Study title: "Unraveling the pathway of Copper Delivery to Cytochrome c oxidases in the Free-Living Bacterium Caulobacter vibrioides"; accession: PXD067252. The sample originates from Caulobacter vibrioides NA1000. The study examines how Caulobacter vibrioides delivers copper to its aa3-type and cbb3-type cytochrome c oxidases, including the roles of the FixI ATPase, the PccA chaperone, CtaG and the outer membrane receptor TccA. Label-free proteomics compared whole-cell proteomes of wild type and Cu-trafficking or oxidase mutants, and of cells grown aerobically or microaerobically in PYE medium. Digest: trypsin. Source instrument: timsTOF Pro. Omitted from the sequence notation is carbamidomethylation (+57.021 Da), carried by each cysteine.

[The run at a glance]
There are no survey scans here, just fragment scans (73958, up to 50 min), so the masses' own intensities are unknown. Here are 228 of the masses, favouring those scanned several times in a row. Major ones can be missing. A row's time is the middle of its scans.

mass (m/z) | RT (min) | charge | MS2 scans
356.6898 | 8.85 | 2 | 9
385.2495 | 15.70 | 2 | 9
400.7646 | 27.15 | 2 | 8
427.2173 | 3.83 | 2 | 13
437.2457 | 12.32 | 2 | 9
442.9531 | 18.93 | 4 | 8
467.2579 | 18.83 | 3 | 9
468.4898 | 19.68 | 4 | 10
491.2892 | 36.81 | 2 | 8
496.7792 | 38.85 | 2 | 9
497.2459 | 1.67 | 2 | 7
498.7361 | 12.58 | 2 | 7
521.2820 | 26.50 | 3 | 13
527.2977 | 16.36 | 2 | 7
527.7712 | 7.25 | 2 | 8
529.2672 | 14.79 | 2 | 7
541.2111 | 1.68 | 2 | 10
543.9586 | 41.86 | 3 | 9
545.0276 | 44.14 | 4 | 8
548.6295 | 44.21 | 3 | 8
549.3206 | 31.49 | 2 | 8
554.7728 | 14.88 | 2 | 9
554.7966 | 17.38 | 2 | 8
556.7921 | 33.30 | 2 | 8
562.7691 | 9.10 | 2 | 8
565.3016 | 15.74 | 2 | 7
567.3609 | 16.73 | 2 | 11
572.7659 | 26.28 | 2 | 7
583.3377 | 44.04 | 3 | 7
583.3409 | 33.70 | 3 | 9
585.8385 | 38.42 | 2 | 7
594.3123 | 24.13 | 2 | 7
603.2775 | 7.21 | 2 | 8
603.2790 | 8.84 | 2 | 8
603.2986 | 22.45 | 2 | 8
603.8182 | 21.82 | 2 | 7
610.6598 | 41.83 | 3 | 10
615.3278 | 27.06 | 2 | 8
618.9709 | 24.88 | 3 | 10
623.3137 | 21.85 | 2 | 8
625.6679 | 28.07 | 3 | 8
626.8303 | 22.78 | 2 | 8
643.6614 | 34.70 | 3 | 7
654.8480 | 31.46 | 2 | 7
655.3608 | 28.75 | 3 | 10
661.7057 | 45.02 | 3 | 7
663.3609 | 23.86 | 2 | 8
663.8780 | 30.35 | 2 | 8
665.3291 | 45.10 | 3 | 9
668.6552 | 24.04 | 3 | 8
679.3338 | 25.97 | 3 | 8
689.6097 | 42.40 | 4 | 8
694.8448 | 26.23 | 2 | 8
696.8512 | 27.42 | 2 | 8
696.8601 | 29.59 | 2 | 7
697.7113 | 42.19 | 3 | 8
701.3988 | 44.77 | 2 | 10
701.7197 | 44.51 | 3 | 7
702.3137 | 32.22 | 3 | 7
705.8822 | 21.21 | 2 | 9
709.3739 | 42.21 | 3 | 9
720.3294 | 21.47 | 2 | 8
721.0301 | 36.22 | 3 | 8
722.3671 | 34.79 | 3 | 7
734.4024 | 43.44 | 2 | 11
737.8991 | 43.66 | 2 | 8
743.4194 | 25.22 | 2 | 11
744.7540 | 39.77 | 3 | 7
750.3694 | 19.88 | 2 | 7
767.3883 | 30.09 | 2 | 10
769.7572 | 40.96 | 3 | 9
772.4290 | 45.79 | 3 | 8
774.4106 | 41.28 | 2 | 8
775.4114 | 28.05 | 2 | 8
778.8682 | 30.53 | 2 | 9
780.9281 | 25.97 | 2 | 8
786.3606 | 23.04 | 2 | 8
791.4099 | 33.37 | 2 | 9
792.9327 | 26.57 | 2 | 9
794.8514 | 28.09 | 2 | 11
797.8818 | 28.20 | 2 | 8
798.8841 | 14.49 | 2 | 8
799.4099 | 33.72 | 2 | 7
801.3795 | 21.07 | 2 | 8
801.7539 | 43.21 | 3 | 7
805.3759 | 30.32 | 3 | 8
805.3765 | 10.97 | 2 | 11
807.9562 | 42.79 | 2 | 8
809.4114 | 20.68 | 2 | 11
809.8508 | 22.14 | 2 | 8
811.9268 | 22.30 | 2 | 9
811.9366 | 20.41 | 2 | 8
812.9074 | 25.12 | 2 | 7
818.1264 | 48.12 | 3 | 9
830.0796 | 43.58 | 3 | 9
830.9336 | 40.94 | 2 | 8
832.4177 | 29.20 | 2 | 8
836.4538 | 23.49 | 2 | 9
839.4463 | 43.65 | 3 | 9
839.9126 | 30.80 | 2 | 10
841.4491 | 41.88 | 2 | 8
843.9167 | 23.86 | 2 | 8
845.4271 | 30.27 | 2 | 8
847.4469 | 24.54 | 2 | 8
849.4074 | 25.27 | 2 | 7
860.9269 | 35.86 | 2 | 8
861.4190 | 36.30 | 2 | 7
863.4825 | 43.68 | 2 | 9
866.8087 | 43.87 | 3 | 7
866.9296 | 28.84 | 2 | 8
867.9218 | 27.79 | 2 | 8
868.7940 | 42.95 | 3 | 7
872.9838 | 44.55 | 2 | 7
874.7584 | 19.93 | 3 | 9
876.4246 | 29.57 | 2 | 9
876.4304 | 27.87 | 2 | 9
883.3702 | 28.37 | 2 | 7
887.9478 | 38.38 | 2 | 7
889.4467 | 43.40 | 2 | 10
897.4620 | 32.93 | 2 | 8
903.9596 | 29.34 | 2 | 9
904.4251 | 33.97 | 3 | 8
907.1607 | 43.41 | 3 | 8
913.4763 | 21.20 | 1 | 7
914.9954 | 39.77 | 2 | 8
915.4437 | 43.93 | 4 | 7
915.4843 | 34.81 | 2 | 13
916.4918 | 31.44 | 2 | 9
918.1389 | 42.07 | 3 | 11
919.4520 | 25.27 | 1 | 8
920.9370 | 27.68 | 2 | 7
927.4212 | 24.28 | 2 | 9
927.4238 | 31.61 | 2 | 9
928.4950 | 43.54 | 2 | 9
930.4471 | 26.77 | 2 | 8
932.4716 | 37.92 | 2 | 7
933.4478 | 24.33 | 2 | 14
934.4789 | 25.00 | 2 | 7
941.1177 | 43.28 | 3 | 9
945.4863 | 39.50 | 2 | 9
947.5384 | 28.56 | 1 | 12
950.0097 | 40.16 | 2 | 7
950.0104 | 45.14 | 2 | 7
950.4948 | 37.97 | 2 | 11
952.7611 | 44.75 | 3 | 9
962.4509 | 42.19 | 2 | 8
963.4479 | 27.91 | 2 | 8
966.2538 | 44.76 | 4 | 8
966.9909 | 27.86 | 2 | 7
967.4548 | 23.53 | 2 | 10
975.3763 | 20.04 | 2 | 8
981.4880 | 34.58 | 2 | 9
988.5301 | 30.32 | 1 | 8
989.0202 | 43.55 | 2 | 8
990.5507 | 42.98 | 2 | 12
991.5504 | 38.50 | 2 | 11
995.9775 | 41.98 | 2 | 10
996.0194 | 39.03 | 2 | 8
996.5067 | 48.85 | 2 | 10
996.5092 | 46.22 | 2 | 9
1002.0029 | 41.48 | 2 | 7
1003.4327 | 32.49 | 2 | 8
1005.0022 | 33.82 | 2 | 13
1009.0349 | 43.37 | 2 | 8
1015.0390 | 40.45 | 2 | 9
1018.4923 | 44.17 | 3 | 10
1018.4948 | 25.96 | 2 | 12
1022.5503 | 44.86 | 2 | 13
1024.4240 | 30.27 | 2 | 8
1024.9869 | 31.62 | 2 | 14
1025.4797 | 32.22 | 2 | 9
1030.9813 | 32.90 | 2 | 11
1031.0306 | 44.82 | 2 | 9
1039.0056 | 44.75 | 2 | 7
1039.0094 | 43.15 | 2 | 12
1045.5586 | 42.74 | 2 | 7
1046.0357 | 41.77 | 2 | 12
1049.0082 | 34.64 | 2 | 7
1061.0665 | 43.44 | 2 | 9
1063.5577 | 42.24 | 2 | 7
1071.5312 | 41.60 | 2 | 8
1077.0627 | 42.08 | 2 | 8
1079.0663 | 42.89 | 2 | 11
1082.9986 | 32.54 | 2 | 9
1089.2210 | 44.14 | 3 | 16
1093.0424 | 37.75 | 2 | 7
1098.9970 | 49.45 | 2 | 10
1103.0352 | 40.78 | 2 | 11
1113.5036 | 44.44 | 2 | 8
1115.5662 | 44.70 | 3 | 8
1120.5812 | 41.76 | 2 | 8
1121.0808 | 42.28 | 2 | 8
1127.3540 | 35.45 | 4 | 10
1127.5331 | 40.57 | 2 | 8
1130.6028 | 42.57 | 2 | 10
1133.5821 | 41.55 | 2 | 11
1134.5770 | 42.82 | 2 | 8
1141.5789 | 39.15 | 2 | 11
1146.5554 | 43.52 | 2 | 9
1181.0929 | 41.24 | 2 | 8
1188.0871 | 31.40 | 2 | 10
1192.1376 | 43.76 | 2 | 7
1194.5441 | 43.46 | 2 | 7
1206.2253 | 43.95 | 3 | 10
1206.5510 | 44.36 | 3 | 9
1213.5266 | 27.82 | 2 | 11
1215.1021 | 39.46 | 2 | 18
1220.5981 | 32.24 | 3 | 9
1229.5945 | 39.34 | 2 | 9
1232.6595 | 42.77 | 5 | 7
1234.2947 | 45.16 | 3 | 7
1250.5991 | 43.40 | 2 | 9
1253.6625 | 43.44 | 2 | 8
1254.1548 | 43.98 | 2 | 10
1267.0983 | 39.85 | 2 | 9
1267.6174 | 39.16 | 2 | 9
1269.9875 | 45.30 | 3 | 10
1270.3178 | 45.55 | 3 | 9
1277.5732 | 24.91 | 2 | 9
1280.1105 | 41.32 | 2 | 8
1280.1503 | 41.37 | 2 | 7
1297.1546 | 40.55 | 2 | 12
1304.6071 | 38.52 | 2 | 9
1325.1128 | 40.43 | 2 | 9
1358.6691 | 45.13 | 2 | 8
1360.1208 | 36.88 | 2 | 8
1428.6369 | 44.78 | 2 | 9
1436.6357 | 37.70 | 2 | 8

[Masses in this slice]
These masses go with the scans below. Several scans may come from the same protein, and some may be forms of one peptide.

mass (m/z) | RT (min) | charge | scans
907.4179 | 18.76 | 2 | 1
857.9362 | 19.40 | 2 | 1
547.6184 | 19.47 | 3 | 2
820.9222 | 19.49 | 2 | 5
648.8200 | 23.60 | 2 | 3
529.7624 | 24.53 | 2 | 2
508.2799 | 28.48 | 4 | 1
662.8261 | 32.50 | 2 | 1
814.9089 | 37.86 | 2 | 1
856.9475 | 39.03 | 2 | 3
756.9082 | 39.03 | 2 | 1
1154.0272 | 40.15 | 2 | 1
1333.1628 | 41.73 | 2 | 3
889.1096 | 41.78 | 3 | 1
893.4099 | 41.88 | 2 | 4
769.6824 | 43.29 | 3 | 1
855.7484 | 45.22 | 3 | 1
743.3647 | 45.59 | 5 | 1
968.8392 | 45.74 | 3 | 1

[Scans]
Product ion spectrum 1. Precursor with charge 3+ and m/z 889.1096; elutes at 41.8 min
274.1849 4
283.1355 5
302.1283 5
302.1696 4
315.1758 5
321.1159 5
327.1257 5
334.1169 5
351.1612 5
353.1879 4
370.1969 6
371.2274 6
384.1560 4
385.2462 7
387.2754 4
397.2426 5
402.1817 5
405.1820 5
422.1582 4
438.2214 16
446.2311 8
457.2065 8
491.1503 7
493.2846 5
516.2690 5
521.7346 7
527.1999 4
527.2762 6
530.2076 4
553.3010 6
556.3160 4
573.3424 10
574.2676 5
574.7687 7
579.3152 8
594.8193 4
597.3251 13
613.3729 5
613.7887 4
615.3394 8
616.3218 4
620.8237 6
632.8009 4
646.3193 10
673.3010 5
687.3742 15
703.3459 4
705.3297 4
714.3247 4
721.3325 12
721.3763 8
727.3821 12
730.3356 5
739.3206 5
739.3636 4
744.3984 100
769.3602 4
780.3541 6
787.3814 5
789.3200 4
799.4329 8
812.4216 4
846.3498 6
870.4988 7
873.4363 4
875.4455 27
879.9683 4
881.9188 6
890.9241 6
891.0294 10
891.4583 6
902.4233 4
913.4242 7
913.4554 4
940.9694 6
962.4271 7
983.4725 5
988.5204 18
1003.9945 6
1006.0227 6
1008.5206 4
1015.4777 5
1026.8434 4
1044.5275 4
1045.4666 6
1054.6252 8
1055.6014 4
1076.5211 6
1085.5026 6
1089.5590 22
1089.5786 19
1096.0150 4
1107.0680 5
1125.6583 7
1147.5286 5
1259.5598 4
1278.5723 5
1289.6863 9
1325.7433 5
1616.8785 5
Best match: LAETTVDGTSGGGMVTVTLMGNGELVR (prob. 0.99)
Source protein: Nucleoid-associated protein CCNA_00269 (CCNA_00269, B8GYD9)
Assigned peaks:
  274.18 y(2)
  302.17 int TTV
  387.28 y(3)
  438.22 y(8)++
  516.27 b(5)
  556.32 y(5)-NH3
  573.34 y(5)
  594.82 y(11)++
  597.33 b(6)-H2O
  615.34 b(6)
  687.37 y(6)
  727.38 y(7)-NH3
  744.40 y(7)
  769.36 b(8)-H2O
  787.38 b(8)
  875.45 y(8)
  988.52 y(9)
  1089.58 y(10)
  1259.56 b(14)-H2O
  1289.69 y(12)

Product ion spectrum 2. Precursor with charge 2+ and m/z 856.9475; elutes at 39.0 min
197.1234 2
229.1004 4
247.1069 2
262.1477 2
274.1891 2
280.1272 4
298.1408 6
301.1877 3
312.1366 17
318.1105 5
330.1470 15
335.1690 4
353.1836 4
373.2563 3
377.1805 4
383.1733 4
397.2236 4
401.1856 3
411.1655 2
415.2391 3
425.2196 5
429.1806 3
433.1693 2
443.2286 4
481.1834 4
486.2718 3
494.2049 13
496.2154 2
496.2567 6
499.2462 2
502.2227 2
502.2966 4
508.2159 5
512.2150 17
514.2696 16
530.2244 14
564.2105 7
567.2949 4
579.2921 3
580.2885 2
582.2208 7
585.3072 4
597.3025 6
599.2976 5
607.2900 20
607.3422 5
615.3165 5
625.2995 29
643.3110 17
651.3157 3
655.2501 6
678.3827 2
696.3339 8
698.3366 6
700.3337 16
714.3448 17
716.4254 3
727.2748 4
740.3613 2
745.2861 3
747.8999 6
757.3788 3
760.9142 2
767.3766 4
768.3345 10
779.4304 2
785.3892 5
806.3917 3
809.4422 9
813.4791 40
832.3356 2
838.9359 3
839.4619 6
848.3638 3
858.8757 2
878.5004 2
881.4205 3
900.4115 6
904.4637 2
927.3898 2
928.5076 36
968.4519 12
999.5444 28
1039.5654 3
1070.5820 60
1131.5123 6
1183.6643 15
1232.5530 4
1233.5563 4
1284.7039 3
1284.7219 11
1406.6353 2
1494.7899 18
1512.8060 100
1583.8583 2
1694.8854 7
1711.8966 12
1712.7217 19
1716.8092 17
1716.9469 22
Best match: EAPMTIAADPTLEVVR (prob. 0.99)
Source protein: M61 glycyl aminopeptidase (CCNA_02622, A0A0H3CCL1)
Assigned peaks:
  229.10 int PM
  274.19 y(2)
  280.13 b(3)-H2O
  298.14 b(3)
  312.14 int PMT-H2O
  330.15 int PMT
  373.26 y(3)
  401.19 a(4)
  411.17 b(4)-H2O
  429.18 b(4)
  443.23 int PMTI
  502.30 y(4)
  512.22 b(5)-H2O
  514.27 int PMTIA
  530.22 b(5)
  585.31 int PMTIAA
  615.32 a(6)
  625.30 b(6)-H2O
  643.31 b(6)
  696.33 b(7)-H2O
  714.34 b(7)
  716.43 y(6)
  747.90 y(14)-H2O++
  767.38 b(8)-H2O
  785.39 b(8)
  813.48 y(7)
  900.41 b(9)
  928.51 y(8)
  999.54 y(9)
  1070.58 y(10)
  1183.66 y(11)
  1284.72 y(12)
  1494.79 y(14)-H2O
  1512.81 y(14)
  1583.86 y(15)
Further peaks fit a co-eluting peptide: MGEYTYSLLMM(+15.99)DSR (2+, m/z 856.87): b(3) 318.11, b(5) 582.22, y(5) 655.25, b(6) 745.29, y(6) 768.33, y(7) 881.42, y(8) 968.45, y(9) 1131.51

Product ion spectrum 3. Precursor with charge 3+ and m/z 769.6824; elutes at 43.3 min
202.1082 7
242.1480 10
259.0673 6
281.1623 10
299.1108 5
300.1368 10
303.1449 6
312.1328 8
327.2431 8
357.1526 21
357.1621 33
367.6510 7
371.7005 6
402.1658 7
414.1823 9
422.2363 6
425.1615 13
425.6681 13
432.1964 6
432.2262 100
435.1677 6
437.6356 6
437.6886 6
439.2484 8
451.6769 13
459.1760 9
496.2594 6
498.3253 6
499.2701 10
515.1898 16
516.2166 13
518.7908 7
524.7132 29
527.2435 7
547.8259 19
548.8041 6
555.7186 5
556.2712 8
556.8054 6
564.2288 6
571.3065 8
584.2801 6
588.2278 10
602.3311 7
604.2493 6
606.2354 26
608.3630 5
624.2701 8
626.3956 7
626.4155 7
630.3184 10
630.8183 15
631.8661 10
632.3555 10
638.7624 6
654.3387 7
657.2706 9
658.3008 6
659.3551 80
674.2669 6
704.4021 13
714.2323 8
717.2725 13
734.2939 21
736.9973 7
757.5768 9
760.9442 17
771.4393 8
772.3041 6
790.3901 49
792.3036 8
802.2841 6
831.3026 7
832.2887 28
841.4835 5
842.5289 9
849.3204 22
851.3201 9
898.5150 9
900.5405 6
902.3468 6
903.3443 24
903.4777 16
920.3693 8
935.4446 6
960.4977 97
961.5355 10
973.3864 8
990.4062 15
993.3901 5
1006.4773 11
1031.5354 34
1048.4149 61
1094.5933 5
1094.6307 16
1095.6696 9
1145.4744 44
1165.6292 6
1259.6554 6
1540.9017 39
Best match: QAQM(+15.99)MQDAAGPMAGLMGGLPGMK (prob. 0.60) or QAQMM(+15.99)QDAAGPMAGLMGGLPGMK (prob. 0.40)
Source protein: Nucleoid-associated protein CCNA_00269 (CCNA_00269, B8GYD9)
Assigned peaks, taking the likeliest candidate:
  242.15 int AGL
  300.14 int PMA
  432.23 y(4)
  588.23 b(5)-H2O
  602.33 y(6)
  606.24 b(5)
  630.32 y(13)++
  630.82 y(13)++ M+1
  659.36 y(7)
  717.27 b(6)-NH3
  734.29 b(6)
  790.39 y(8)
  831.30 b(7)-H2O
  832.29 b(7)-NH3
  849.32 b(7)
  902.35 b(8)-H2O
  903.48 y(9)
  960.50 y(10)
  973.39 b(9)-H2O
  1031.54 y(11)
  1048.41 b(10)
  1145.47 b(11)

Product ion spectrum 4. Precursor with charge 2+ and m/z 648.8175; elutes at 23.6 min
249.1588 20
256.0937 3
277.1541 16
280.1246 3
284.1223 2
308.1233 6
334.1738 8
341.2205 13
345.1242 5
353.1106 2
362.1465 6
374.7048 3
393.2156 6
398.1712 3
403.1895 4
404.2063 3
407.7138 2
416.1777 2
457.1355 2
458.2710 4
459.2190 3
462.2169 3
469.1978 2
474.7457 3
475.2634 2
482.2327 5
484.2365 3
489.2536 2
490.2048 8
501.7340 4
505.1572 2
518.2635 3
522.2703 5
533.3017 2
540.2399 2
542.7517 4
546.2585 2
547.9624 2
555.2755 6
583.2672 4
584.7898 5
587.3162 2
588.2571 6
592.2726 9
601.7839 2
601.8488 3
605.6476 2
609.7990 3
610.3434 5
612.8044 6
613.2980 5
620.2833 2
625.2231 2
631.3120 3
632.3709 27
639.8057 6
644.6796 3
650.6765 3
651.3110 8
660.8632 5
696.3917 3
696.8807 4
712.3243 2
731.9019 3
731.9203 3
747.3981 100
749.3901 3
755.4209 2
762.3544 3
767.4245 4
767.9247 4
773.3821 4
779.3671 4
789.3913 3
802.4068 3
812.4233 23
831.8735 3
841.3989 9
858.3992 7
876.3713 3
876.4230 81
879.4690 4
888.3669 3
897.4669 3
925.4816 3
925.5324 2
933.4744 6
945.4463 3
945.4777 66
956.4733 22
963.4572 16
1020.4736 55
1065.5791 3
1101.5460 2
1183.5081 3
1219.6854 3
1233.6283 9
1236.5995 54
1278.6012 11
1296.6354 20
Best match: LYGSPQEM(+15.99)SLR (prob. 0.99)
Source protein: M61 glycyl aminopeptidase (CCNA_02622, A0A0H3CCL1)
Assigned peaks:
  249.16 a(2)
  277.15 b(2)
  308.12 int YGS
  334.17 b(3)
  458.27 y(4)-CH4SO
  482.23 y(8)++
  501.73 y(9)-H2O++
  518.26 b(5)
  522.27 y(4)
  583.27 y(10)-H2O++
  587.32 y(5)-CH4SO
  592.27 y(10)++
  639.81 precursor-H2O++
  651.31 y(5)
  762.35 y(6)-NH3
  779.37 y(6)
  812.42 y(7)-CH4SO
  858.40 y(7)-H2O
  876.42 y(7)
  945.45 y(8)-H2O
  956.47 y(9)-CH4SO
  963.46 y(8)
  1020.47 y(9)

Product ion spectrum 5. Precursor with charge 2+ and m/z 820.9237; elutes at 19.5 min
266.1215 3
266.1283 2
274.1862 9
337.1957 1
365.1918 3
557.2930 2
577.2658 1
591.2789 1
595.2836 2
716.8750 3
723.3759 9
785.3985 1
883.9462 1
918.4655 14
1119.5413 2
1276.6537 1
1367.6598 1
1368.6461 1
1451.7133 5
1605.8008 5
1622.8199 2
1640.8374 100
Best match: AHGVTEKPYTPADVR (prob. 0.99)
Source protein: M61 glycyl aminopeptidase (CCNA_02622, A0A0H3CCL1)
Assigned peaks:
  266.12 b(3)
  274.19 y(2)
  337.20 a(4)
  365.19 b(4)
  577.27 b(6)-H2O
  595.28 b(6)
  716.88 y(13)++
  723.38 b(7)
  785.40 y(14)++
  918.47 y(8)
  1276.65 y(11)
  1367.66 b(13)
  1640.84 precursor

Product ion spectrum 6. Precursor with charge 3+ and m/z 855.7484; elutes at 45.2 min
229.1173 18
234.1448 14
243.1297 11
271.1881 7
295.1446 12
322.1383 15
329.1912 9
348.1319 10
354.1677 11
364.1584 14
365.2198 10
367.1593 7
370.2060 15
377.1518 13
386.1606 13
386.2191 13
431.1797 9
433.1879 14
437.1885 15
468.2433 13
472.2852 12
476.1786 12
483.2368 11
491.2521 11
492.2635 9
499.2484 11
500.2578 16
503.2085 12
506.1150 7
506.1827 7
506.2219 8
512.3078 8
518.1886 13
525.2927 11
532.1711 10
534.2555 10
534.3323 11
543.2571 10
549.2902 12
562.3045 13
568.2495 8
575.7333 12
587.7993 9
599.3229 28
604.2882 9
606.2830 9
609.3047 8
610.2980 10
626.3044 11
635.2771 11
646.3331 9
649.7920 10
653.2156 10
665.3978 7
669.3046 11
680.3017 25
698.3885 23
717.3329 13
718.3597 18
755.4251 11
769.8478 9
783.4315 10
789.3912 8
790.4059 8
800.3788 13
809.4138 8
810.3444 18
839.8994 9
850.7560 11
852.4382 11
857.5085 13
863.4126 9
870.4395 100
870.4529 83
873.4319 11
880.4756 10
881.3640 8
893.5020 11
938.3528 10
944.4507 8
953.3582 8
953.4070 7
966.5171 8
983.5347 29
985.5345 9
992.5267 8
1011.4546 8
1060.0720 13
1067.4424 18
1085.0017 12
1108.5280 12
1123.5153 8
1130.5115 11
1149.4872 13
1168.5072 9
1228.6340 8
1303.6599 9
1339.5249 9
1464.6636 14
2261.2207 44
Best match: AGQSSMDEFLTGLSGTLN(+0.98)GVVNGPGR (prob. 0.90)
Source protein: M61 glycyl aminopeptidase (CCNA_02622, A0A0H3CCL1)
Assigned peaks:
  329.19 y(3)
  370.21 int GVVN
  386.22 y(4)
  483.24 y(5)-NH3
  491.25 int EFLT
  492.26 y(10)++
  500.26 y(5)
  562.30 y(12)-H2O++
  599.32 y(6)
  698.39 y(7)
  755.43 y(8)
  870.44 y(9)
  880.48 y(18)++
  953.36 b(9)
  966.52 y(10)-NH3
  983.53 y(10)
  1149.49 b(11)-H2O
  1228.63 y(13)

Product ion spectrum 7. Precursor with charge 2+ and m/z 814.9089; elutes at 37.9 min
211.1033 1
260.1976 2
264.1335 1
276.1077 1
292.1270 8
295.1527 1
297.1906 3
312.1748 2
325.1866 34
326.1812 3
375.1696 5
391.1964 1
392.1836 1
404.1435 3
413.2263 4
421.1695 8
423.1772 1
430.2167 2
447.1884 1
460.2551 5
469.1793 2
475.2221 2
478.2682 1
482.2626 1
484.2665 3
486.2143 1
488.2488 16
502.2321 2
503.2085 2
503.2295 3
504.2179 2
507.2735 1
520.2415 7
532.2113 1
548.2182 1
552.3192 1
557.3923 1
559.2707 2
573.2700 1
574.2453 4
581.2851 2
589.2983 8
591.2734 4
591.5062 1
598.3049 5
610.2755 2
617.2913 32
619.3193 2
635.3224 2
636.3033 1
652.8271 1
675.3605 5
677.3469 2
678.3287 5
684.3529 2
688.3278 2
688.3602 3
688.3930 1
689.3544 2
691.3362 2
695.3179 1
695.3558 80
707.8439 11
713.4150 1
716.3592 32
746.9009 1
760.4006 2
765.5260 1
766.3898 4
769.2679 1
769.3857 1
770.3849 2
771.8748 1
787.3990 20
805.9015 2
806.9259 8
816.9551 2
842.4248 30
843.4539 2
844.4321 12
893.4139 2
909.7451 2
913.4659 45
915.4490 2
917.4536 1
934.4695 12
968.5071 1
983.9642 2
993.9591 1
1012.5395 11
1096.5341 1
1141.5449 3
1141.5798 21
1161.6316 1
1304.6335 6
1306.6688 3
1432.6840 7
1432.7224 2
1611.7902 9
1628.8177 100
Best match: PVQYEVAFPNATHR (prob. 0.99)
Source protein: M61 glycyl aminopeptidase (CCNA_02622, A0A0H3CCL1)
Assigned peaks:
  264.13 int QY-CO
  292.13 int QY
  295.15 y(2)-NH3
  297.19 a(3)
  312.17 y(2)
  325.19 b(3)
  391.20 int VQY
  392.18 int YEV
  413.23 y(3)
  421.17 int QYE
  460.26 a(4)
  484.27 y(4)
  488.25 b(4)
  520.24 int VQYE
  581.29 y(5)-NH3
  589.30 a(5)
  598.30 y(5)
  617.29 b(5)
  652.83 y(11)++
  677.35 y(6)-H2O
  678.33 y(6)-NH3
  695.36 y(6)
  707.84 y(12)-H2O++
  716.36 b(6)
  766.39 y(13)++
  769.39 b(7)-H2O
  770.38 b(7)-NH3
  787.40 b(7)
  805.90 precursor-H2O++
  842.42 y(7)
  913.47 y(8)
  917.45 b(8)-NH3
  934.47 b(8)
  1012.54 y(9)
  1141.58 y(10)
  1304.63 y(11)
  1432.68 y(12)
  1628.82 precursor

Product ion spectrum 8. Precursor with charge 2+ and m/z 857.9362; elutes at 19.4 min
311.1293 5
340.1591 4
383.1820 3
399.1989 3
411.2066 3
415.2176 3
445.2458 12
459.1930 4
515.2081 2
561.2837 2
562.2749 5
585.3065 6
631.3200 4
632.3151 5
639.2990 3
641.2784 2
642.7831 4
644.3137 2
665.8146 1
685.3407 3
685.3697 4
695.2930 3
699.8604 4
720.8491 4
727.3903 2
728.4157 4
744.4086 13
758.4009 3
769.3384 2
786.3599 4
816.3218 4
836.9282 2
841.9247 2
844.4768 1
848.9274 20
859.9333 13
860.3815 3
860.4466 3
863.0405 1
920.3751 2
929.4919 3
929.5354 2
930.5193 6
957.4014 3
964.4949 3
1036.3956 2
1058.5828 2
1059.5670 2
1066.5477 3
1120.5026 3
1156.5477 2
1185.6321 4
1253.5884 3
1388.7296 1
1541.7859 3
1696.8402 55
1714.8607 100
Best match: QAQAMQQKLQDAQAR (prob. 0.90)
Source protein: a variant or close relative of Nucleoid-associated protein CCNA_00269 (CCNA_00269, B8GYD9)
Assigned peaks:
  311.13 b(3)-NH3
  399.20 b(4)
  445.25 y(4)
  641.28 b(6)-NH3
  685.34 y(12)-H2O++
  758.40 y(13)++
  769.34 b(7)-NH3
  786.36 b(7)
  848.93 precursor-H2O++
  1185.63 y(10)
  1253.59 b(11)-NH3
  1714.86 precursor

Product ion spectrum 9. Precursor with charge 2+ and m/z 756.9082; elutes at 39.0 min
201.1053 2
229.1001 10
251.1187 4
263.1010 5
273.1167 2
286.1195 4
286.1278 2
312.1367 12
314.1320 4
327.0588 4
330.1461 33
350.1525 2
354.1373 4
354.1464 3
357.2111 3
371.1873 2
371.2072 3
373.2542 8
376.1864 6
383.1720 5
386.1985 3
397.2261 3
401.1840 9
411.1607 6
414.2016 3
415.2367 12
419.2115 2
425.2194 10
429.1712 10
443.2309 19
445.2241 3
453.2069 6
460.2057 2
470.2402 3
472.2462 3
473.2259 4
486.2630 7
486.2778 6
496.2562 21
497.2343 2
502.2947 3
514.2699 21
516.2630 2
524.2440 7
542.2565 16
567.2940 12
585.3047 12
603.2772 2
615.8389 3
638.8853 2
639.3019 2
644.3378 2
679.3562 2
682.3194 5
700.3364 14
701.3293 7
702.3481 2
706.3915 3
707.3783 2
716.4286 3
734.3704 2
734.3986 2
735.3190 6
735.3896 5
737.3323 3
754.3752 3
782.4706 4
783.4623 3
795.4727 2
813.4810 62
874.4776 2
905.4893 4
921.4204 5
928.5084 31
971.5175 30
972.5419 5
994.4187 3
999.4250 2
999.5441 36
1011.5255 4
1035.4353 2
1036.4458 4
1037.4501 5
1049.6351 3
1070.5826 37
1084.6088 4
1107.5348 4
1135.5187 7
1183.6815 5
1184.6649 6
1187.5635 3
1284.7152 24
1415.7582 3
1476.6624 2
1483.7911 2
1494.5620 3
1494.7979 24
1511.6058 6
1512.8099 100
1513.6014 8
Compared with scan 2, this peptide measures about 200.08 Da lighter. The peaks in common include that scan's y(3), y(4), y(6), y(7), y(8), y(9), y(10) and y(12). Moved by the same mass: that scan's b(4) to 229.10 (b(2) here), b(5) to 330.15 (b(3) here), b(6) to 443.23 (b(4) here), b(7) to 514.27 (b(5) here), b(8) to 585.30 (b(6) here).
Best match: PMTIAADPTLEVVR (prob. 0.99)
Source protein: M61 glycyl aminopeptidase (CCNA_02622, A0A0H3CCL1)
Assigned peaks:
  201.11 a(2)
  229.10 b(2)
  312.14 b(3)-H2O
  314.13 int DPT
  330.15 b(3)
  357.21 int TIAA
  373.25 y(3)
  415.24 a(4)
  425.22 b(4)-H2O
  443.23 b(4)
  496.26 b(5)-H2O
  502.29 y(4)
  514.27 b(5)
  567.29 b(6)-H2O
  585.30 b(6)
  682.32 b(7)-H2O
  700.34 b(7)
  716.43 y(6)
  795.47 y(7)-H2O
  813.48 y(7)
  928.51 y(8)
  999.54 y(9)
  1011.53 b(10)
  1070.58 y(10)
  1284.72 y(12)
  1415.76 y(13)
  1512.81 precursor

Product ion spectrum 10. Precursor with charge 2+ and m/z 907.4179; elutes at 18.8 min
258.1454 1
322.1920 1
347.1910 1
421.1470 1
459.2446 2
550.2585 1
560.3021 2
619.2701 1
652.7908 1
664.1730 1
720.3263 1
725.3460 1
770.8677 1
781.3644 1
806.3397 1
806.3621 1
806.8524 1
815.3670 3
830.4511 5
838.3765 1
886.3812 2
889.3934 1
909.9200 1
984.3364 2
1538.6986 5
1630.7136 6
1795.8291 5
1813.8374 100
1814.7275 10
Best match: ALHHTGTEADADTFAEK (prob. 0.90)
Source protein: M61 glycyl aminopeptidase (CCNA_02622, A0A0H3CCL1)
Assigned peaks:
  258.15 y(2)-H2O
  322.19 b(3)
  347.19 y(3)
  459.24 b(4)
  560.30 b(5)
  619.27 y(12)-NH3++
  781.36 y(7)
  806.36 y(15)-H2O++
  806.85 y(15)-NH3++
  815.37 y(15)++
  1538.70 b(15)
  1813.84 precursor

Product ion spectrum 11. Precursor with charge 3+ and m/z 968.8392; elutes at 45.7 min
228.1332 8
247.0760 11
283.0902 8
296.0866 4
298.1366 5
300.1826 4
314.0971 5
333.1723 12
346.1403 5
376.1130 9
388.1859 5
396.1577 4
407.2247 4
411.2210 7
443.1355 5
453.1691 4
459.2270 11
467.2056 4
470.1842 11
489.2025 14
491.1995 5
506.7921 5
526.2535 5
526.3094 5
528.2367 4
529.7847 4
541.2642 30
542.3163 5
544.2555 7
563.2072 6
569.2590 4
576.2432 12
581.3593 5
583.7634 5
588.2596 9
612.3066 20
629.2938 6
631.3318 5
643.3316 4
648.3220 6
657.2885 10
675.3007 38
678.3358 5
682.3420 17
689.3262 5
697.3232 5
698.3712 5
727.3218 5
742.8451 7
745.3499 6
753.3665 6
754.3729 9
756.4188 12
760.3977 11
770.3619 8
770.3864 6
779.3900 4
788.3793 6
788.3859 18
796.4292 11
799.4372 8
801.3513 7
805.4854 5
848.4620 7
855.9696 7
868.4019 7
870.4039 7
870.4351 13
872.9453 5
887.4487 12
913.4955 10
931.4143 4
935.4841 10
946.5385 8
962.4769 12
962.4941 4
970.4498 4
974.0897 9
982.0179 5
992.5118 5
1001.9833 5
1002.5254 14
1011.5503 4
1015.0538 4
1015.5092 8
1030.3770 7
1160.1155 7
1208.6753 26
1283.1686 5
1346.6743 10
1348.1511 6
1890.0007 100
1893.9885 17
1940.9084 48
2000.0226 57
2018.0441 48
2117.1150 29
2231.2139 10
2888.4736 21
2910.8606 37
Best match: VLMDESLVQPGEGEVIADLIIAAHADAK (prob. 0.90)
Source protein: Nucleoid-associated protein CCNA_00269 (CCNA_00269, B8GYD9)
Assigned peaks:
  228.13 int VQ
  247.08 int MD
  333.17 y(3)
  376.11 int MDE
  459.23 b(4)
  470.18 int PGEGE
  489.20 int LMDE
  541.26 y(5)
  588.26 b(5)
  612.31 y(6)
  657.29 b(6)-H2O
  675.30 b(6)
  779.39 y(8)-NH3
  788.39 b(7)
  796.43 y(8)
  887.45 b(8)
  1015.51 b(9)
  1208.68 y(12)
  1346.67 y(26)++
  1890.00 y(19)
  2000.02 y(20)-H2O
  2018.04 y(20)
  2117.12 y(21)

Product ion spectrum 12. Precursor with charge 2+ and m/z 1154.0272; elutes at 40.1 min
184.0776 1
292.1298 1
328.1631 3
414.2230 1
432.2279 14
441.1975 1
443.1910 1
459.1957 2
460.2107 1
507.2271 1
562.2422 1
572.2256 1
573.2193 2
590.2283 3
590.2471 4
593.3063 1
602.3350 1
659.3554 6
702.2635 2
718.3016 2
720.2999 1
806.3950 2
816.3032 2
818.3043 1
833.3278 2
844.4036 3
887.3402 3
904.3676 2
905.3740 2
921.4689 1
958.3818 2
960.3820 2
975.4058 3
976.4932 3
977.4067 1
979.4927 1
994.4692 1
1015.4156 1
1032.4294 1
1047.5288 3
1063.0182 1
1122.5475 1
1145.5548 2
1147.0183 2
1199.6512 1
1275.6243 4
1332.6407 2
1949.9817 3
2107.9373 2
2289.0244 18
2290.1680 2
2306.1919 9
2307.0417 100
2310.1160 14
Best match: QAQMMQDAAGPMAGLM(+15.99)GGLPGMK (prob. 0.99)
Source protein: Nucleoid-associated protein CCNA_00269 (CCNA_00269, B8GYD9)
Assigned peaks:
  328.16 b(3)
  432.23 y(4)
  441.20 b(4)-H2O
  459.20 b(4)
  572.23 b(5)-H2O
  573.22 b(5)-NH3
  590.25 b(5)
  602.34 y(6)
  659.36 y(7)
  718.30 b(6)
  806.40 y(8)
  816.30 b(7)-NH3
  833.33 b(7)
  887.34 b(8)-NH3
  904.37 b(8)
  958.38 b(9)-NH3
  975.41 b(9)
  976.49 y(10)
  1015.42 b(10)-NH3
  1032.43 b(10)
  1047.53 y(11)
  1275.62 y(13)
  1332.64 y(14)
  2107.94 y(21)
  2307.04 precursor

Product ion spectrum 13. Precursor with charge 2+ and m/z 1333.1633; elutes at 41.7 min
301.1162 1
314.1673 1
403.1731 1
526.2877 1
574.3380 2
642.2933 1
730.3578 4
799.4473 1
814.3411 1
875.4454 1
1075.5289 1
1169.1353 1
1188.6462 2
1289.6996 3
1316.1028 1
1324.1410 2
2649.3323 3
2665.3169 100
Best match: LAETTVDGTSGGGMVTVTLMGNGELVR (prob. 0.60)
Source protein: Nucleoid-associated protein CCNA_00269 (CCNA_00269, B8GYD9), if the peptide is right
Assigned peaks:
  314.17 b(3)
  730.36 b(7)
  875.45 y(8)
  1075.53 y(22)++
  1188.65 y(11)
  1289.70 y(12)
  1324.14 precursor-H2O++
  2665.32 precursor

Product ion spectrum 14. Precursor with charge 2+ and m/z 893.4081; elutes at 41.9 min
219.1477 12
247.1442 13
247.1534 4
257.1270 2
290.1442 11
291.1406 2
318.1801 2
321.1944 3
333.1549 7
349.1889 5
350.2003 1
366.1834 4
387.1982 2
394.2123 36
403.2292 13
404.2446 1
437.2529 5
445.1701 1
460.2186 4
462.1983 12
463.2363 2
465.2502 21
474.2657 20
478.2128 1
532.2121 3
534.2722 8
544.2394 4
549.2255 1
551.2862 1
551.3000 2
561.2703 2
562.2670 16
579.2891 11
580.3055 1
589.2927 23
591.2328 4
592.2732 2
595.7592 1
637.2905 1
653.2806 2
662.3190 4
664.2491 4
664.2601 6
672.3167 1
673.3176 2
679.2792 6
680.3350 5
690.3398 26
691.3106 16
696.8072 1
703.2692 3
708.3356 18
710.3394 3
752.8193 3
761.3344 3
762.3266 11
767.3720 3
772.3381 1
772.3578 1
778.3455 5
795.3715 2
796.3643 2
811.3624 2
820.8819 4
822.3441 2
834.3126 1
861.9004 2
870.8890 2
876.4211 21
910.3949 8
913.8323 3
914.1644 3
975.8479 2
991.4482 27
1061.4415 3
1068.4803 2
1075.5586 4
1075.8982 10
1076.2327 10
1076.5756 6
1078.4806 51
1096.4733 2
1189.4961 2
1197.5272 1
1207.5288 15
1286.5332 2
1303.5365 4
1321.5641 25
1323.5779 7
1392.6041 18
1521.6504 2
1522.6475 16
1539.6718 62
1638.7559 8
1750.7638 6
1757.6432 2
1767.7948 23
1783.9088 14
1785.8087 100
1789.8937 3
Best match: FVFANESDWTDALDR (prob. 0.99)
Source protein: M61 glycyl aminopeptidase (CCNA_02622, A0A0H3CCL1)
Assigned peaks:
  219.15 a(2)
  247.14 b(2)
  290.14 y(2)
  318.18 int VFA
  333.15 int FAN
  394.21 b(3)
  403.23 y(3)
  437.25 a(4)
  462.20 int FANE
  465.25 b(4)
  474.27 y(4)
  551.30 a(5)
  562.27 b(5)-NH3
  579.29 b(5)
  589.29 y(5)
  673.32 y(6)-NH3
  690.34 y(6)
  691.31 b(6)-NH3
  696.81 y(12)++
  708.34 b(6)
  761.33 y(13)-H2O++
  767.37 a(7)
  778.35 b(7)-NH3
  795.37 b(7)
  811.36 y(14)-NH3++
  876.42 y(7)
  910.39 b(8)
  991.45 y(8)
  1068.48 a(9)
  1078.48 y(9)
  1096.47 b(9)
  1197.53 b(10)
  1207.53 y(10)
  1321.56 y(11)
  1392.60 y(12)
  1521.65 y(13)-H2O
  1522.65 y(13)-NH3
  1539.67 y(13)
  1785.81 precursor

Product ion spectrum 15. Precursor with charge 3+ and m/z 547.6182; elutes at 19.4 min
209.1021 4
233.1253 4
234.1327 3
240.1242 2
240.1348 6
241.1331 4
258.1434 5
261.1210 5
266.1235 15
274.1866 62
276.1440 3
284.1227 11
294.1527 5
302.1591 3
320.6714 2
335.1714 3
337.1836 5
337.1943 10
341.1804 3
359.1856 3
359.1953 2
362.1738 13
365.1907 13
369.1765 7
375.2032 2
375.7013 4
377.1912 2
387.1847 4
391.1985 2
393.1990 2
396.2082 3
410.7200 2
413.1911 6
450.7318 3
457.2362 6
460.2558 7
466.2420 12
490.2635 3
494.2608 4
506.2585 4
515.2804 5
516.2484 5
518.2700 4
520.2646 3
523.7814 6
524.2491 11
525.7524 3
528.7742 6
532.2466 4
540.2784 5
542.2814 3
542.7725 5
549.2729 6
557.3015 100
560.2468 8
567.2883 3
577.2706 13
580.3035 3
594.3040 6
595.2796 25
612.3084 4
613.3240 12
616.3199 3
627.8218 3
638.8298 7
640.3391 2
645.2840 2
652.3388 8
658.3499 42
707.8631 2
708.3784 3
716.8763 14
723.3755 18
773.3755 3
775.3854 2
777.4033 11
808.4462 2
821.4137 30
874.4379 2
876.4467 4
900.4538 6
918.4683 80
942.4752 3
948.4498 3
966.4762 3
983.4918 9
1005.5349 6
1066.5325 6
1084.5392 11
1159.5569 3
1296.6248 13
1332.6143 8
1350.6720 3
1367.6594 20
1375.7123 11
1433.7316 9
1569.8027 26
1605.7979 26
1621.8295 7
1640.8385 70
Same neutral mass as scan 5, in a different charge state and at about the same time. The peaks in common include that scan's b(3), b(4), b(6), b(7), b(13), y(2), y(8) and y(13)++.
Best match: AHGVTEKPYTPADVR (prob. 0.99)
Source protein: M61 glycyl aminopeptidase (CCNA_02622, A0A0H3CCL1)
Assigned peaks:
  209.10 b(2)
  240.13 int EK-H2O
  258.14 int EK
  261.12 int PY
  266.12 b(3)
  274.19 y(2)
  284.12 int PAD
  294.15 int HGV
  320.67 y(6)-H2O++
  337.19 a(4)
  365.19 b(4)
  387.18 int GVTE
  410.72 b(8)++
  450.73 y(8)-H2O++
  460.26 y(4)
  466.24 b(5)
  490.26 int KPYT
  515.28 y(9)-NH3++
  523.78 y(9)++
  540.28 y(5)-NH3
  542.77 b(10)++
  557.30 y(5)
  567.29 a(6)
  577.27 b(6)-H2O
  595.28 b(6)
  638.83 y(11)++
  640.34 y(6)-H2O
  645.28 int PYTPAD
  658.35 y(6)
  707.86 y(13)-H2O++
  716.88 y(13)++
  723.38 b(7)
  821.41 y(7)
  900.45 y(8)-H2O
  918.47 y(8)
  966.48 b(9)-NH3
  983.49 b(9)
  1066.53 b(10)-H2O
  1084.54 b(10)
  1367.66 b(13)
  1375.71 y(12)
  1569.80 y(14)
  1640.84 precursor

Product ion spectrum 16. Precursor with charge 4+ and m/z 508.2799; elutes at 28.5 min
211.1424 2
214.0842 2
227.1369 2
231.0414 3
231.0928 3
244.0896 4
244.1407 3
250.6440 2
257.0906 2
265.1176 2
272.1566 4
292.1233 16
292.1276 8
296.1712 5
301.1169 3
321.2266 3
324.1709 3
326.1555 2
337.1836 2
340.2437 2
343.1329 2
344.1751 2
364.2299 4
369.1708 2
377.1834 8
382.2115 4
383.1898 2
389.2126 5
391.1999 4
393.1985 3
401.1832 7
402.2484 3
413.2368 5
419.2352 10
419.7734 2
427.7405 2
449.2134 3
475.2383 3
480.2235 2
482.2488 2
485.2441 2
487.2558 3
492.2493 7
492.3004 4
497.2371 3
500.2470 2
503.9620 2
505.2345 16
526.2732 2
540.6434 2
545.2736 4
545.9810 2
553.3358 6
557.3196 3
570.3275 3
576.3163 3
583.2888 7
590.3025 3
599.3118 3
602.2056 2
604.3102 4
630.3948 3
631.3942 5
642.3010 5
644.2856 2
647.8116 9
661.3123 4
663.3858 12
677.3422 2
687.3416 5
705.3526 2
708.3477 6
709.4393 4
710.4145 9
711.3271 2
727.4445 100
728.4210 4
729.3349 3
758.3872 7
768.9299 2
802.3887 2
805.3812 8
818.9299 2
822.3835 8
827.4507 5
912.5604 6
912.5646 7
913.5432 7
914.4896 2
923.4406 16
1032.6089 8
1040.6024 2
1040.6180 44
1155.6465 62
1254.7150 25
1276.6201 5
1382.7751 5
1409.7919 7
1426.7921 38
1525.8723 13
Best match: NVYQVTAVDGAGKPLKVDR (prob. 0.99)
Source protein: M61 glycyl aminopeptidase (CCNA_02622, A0A0H3CCL1)
Assigned peaks:
  211.14 int PL
  250.64 y(4)-NH3++
  292.13 int YQ
  364.23 y(6)++
  377.18 b(3)
  389.21 y(3)
  391.20 int VYQ
  492.30 y(9)++
  505.23 b(4)
  553.34 int PLKVD
  576.32 a(5)
  604.31 b(5)
  630.39 y(5)
  663.39 y(13)++
  687.34 b(6)-H2O
  705.35 b(6)
  709.44 y(6)-H2O
  710.41 y(6)-NH3
  727.44 y(6)
  758.39 b(7)-H2O
  912.56 y(8)
  1040.62 y(10)
  1155.65 y(11)
  1254.72 y(12)
  1409.79 y(14)-NH3
  1426.79 y(14)
  1525.87 y(15)

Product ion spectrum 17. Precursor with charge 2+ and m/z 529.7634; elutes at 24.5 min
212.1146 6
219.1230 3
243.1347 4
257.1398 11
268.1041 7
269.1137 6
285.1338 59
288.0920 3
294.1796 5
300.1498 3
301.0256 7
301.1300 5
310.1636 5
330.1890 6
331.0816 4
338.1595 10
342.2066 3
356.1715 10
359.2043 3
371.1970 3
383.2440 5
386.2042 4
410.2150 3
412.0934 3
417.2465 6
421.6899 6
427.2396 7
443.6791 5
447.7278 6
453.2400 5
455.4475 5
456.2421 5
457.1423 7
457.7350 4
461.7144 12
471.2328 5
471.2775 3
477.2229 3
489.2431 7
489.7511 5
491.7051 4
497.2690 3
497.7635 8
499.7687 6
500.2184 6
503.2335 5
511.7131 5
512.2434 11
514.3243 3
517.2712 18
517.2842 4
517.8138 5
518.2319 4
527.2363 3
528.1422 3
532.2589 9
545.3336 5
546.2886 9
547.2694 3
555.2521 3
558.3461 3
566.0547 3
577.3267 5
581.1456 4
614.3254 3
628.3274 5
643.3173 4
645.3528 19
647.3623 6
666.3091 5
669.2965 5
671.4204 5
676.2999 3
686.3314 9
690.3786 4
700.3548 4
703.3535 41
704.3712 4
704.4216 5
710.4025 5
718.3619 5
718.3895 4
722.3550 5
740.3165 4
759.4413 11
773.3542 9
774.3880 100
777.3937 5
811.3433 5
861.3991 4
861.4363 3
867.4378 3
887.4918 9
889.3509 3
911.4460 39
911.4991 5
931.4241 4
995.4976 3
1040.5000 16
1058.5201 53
Best match: FHAWNVER (prob. 0.95)
Source protein: M61 glycyl aminopeptidase (CCNA_02622, A0A0H3CCL1)
Assigned peaks:
  257.14 a(2)
  285.13 b(2)
  338.16 b(3)-H2O
  356.17 b(3)
  386.20 y(3)-NH3
  471.23 int AWNV
  517.27 y(4)
  703.35 y(5)
  774.39 y(6)
  911.45 y(7)
  1058.52 precursor

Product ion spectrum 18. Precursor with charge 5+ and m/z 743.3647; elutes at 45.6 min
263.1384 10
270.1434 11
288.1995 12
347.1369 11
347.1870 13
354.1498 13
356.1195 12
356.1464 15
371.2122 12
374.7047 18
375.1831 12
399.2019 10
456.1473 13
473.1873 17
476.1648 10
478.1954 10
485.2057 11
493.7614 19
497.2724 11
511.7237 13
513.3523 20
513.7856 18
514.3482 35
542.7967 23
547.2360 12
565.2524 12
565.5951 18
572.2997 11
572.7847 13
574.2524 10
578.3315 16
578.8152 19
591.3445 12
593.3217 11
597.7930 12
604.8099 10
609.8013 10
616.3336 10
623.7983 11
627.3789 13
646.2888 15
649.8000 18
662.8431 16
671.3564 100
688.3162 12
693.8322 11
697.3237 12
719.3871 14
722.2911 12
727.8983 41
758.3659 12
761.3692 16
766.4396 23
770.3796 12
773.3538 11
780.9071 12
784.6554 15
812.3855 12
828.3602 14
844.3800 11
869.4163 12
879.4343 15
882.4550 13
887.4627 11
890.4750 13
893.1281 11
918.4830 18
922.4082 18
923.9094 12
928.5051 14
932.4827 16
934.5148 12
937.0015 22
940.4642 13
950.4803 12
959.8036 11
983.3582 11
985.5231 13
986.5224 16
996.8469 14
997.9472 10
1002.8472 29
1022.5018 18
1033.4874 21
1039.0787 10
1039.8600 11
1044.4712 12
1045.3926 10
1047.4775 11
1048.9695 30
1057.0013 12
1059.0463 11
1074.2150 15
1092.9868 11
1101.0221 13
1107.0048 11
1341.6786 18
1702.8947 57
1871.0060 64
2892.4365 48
Best match: GDGTYSQIDTTHAHLNMPATFLWAVGYHDKPIR (prob. 0.90)
Source protein: M61 glycyl aminopeptidase (CCNA_02622, A0A0H3CCL1)
Assigned peaks:
  270.14 int PAT
  288.20 y(2)
  374.70 y(6)-NH3++
  513.35 y(4)
  542.80 y(9)++
  662.84 y(11)-NH3++
  671.36 y(11)++
  719.39 y(12)-NH3++
  727.90 y(12)++
  887.46 y(15)++
  928.51 y(7)
  985.52 y(8)
  1047.48 b(20)-H2O++
  1702.89 y(14)
  1871.01 y(16)

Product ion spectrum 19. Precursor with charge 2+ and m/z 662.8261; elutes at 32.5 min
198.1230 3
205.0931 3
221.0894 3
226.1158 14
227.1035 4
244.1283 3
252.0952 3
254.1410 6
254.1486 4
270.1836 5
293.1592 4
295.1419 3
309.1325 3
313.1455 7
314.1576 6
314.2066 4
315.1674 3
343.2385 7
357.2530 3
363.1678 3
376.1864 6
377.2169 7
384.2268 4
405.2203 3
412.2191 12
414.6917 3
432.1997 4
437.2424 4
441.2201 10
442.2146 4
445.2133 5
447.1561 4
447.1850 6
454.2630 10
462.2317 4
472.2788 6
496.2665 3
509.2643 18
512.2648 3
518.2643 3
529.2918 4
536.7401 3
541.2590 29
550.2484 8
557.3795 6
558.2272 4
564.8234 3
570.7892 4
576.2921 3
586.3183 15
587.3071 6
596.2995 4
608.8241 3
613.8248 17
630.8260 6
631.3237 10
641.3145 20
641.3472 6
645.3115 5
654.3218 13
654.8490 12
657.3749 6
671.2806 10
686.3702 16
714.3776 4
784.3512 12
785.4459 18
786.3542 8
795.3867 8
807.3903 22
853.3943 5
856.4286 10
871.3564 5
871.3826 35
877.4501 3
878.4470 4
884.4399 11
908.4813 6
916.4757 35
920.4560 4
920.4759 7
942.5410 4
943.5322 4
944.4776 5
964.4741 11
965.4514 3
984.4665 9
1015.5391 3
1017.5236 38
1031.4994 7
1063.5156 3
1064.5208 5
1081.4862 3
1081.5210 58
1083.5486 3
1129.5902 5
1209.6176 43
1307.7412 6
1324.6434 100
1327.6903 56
Best match: DKPLSLDDFM(+15.99)K (prob. 0.99)
Source protein: M61 glycyl aminopeptidase (CCNA_02622, A0A0H3CCL1)
Assigned peaks:
  226.12 b(2)-H2O
  227.10 b(2)-NH3
  244.13 b(2)
  314.21 int LSL
  377.22 y(3)-CH4SO
  437.24 b(4)-NH3
  441.22 y(3)
  454.26 b(4)
  509.26 y(9)-CH4SO++
  541.26 y(9)++
  596.30 y(10)-H2O++
  630.83 precursor-CH4SO++
  641.31 int PLSLDD
  784.35 y(6)
  807.39 y(7)-CH4SO
  871.38 y(7)
  884.44 b(8)
  984.47 y(8)
  1017.52 y(9)-CH4SO
  1031.50 b(9)
  1063.52 y(9)-H2O
  1081.52 y(9)
  1209.62 y(10)
  1324.64 precursor

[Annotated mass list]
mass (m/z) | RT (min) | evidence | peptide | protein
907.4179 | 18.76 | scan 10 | ALHHTGTEADADTFAEK | M61 glycyl aminopeptidase (A0A0H3CCL1)
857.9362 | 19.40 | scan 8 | QAQAMQQKLQDAQAR | a variant or close relative of CCNA_00269
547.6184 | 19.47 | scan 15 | AHGVTEKPYTPADVR | M61 glycyl aminopeptidase (A0A0H3CCL1)
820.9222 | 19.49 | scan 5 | AHGVTEKPYTPADVR | M61 glycyl aminopeptidase (A0A0H3CCL1)
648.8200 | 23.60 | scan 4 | LYGSPQEM(+15.99)SLR | M61 glycyl aminopeptidase (A0A0H3CCL1)
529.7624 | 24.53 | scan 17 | FHAWNVER | M61 glycyl aminopeptidase (A0A0H3CCL1)
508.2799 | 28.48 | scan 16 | NVYQVTAVDGAGKPLKVDR | M61 glycyl aminopeptidase (A0A0H3CCL1)
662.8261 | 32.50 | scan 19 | DKPLSLDDFM(+15.99)K | M61 glycyl aminopeptidase (A0A0H3CCL1)
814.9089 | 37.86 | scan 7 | PVQYEVAFPNATHR | M61 glycyl aminopeptidase (A0A0H3CCL1)
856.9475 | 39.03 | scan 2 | EAPMTIAADPTLEVVR | M61 glycyl aminopeptidase (A0A0H3CCL1)
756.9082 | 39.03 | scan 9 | PMTIAADPTLEVVR | M61 glycyl aminopeptidase (A0A0H3CCL1)
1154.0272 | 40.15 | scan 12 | QAQMMQDAAGPMAGLM(+15.99)GGLPGMK | CCNA_00269
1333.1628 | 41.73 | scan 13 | LAETTVDGTSGGGMVTVTLMGNGELVR (uncertain) | CCNA_00269, if the peptide is right
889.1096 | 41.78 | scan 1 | LAETTVDGTSGGGMVTVTLMGNGELVR | CCNA_00269
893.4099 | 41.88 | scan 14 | FVFANESDWTDALDR | M61 glycyl aminopeptidase (A0A0H3CCL1)
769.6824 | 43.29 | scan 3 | QAQM(+15.99)MQDAAGPMAGLMGGLPGMK (site uncertain) | CCNA_00269
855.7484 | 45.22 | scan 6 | AGQSSMDEFLTGLSGTLN(+0.98)GVVNGPGR | M61 glycyl aminopeptidase (A0A0H3CCL1)
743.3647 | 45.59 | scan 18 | GDGTYSQIDTTHAHLNMPATFLWAVGYHDKPIR | M61 glycyl aminopeptidase (A0A0H3CCL1)
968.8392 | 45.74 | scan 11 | VLMDESLVQPGEGEVIADLIIAAHADAK | CCNA_00269

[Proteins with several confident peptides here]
- Scans 1, 3, 8, 11 and 12: 4 peptides of Nucleoid-associated protein CCNA_00269 (CCNA_00269, B8GYD9) or of its close relatives. Scan 13 may belong here too.
- Scans 2, 4, 5, 6, 7, 9, 10, 14, 15, 16, 17, 18 and 19: 12 peptides of M61 glycyl aminopeptidase (CCNA_02622, A0A0H3CCL1). These scans cover residues 29-42, 78-96, 122-154, 217-233, 301-308, 346-382, 422-432, 437-451, 542-556 and 575-590 of its 618 residues.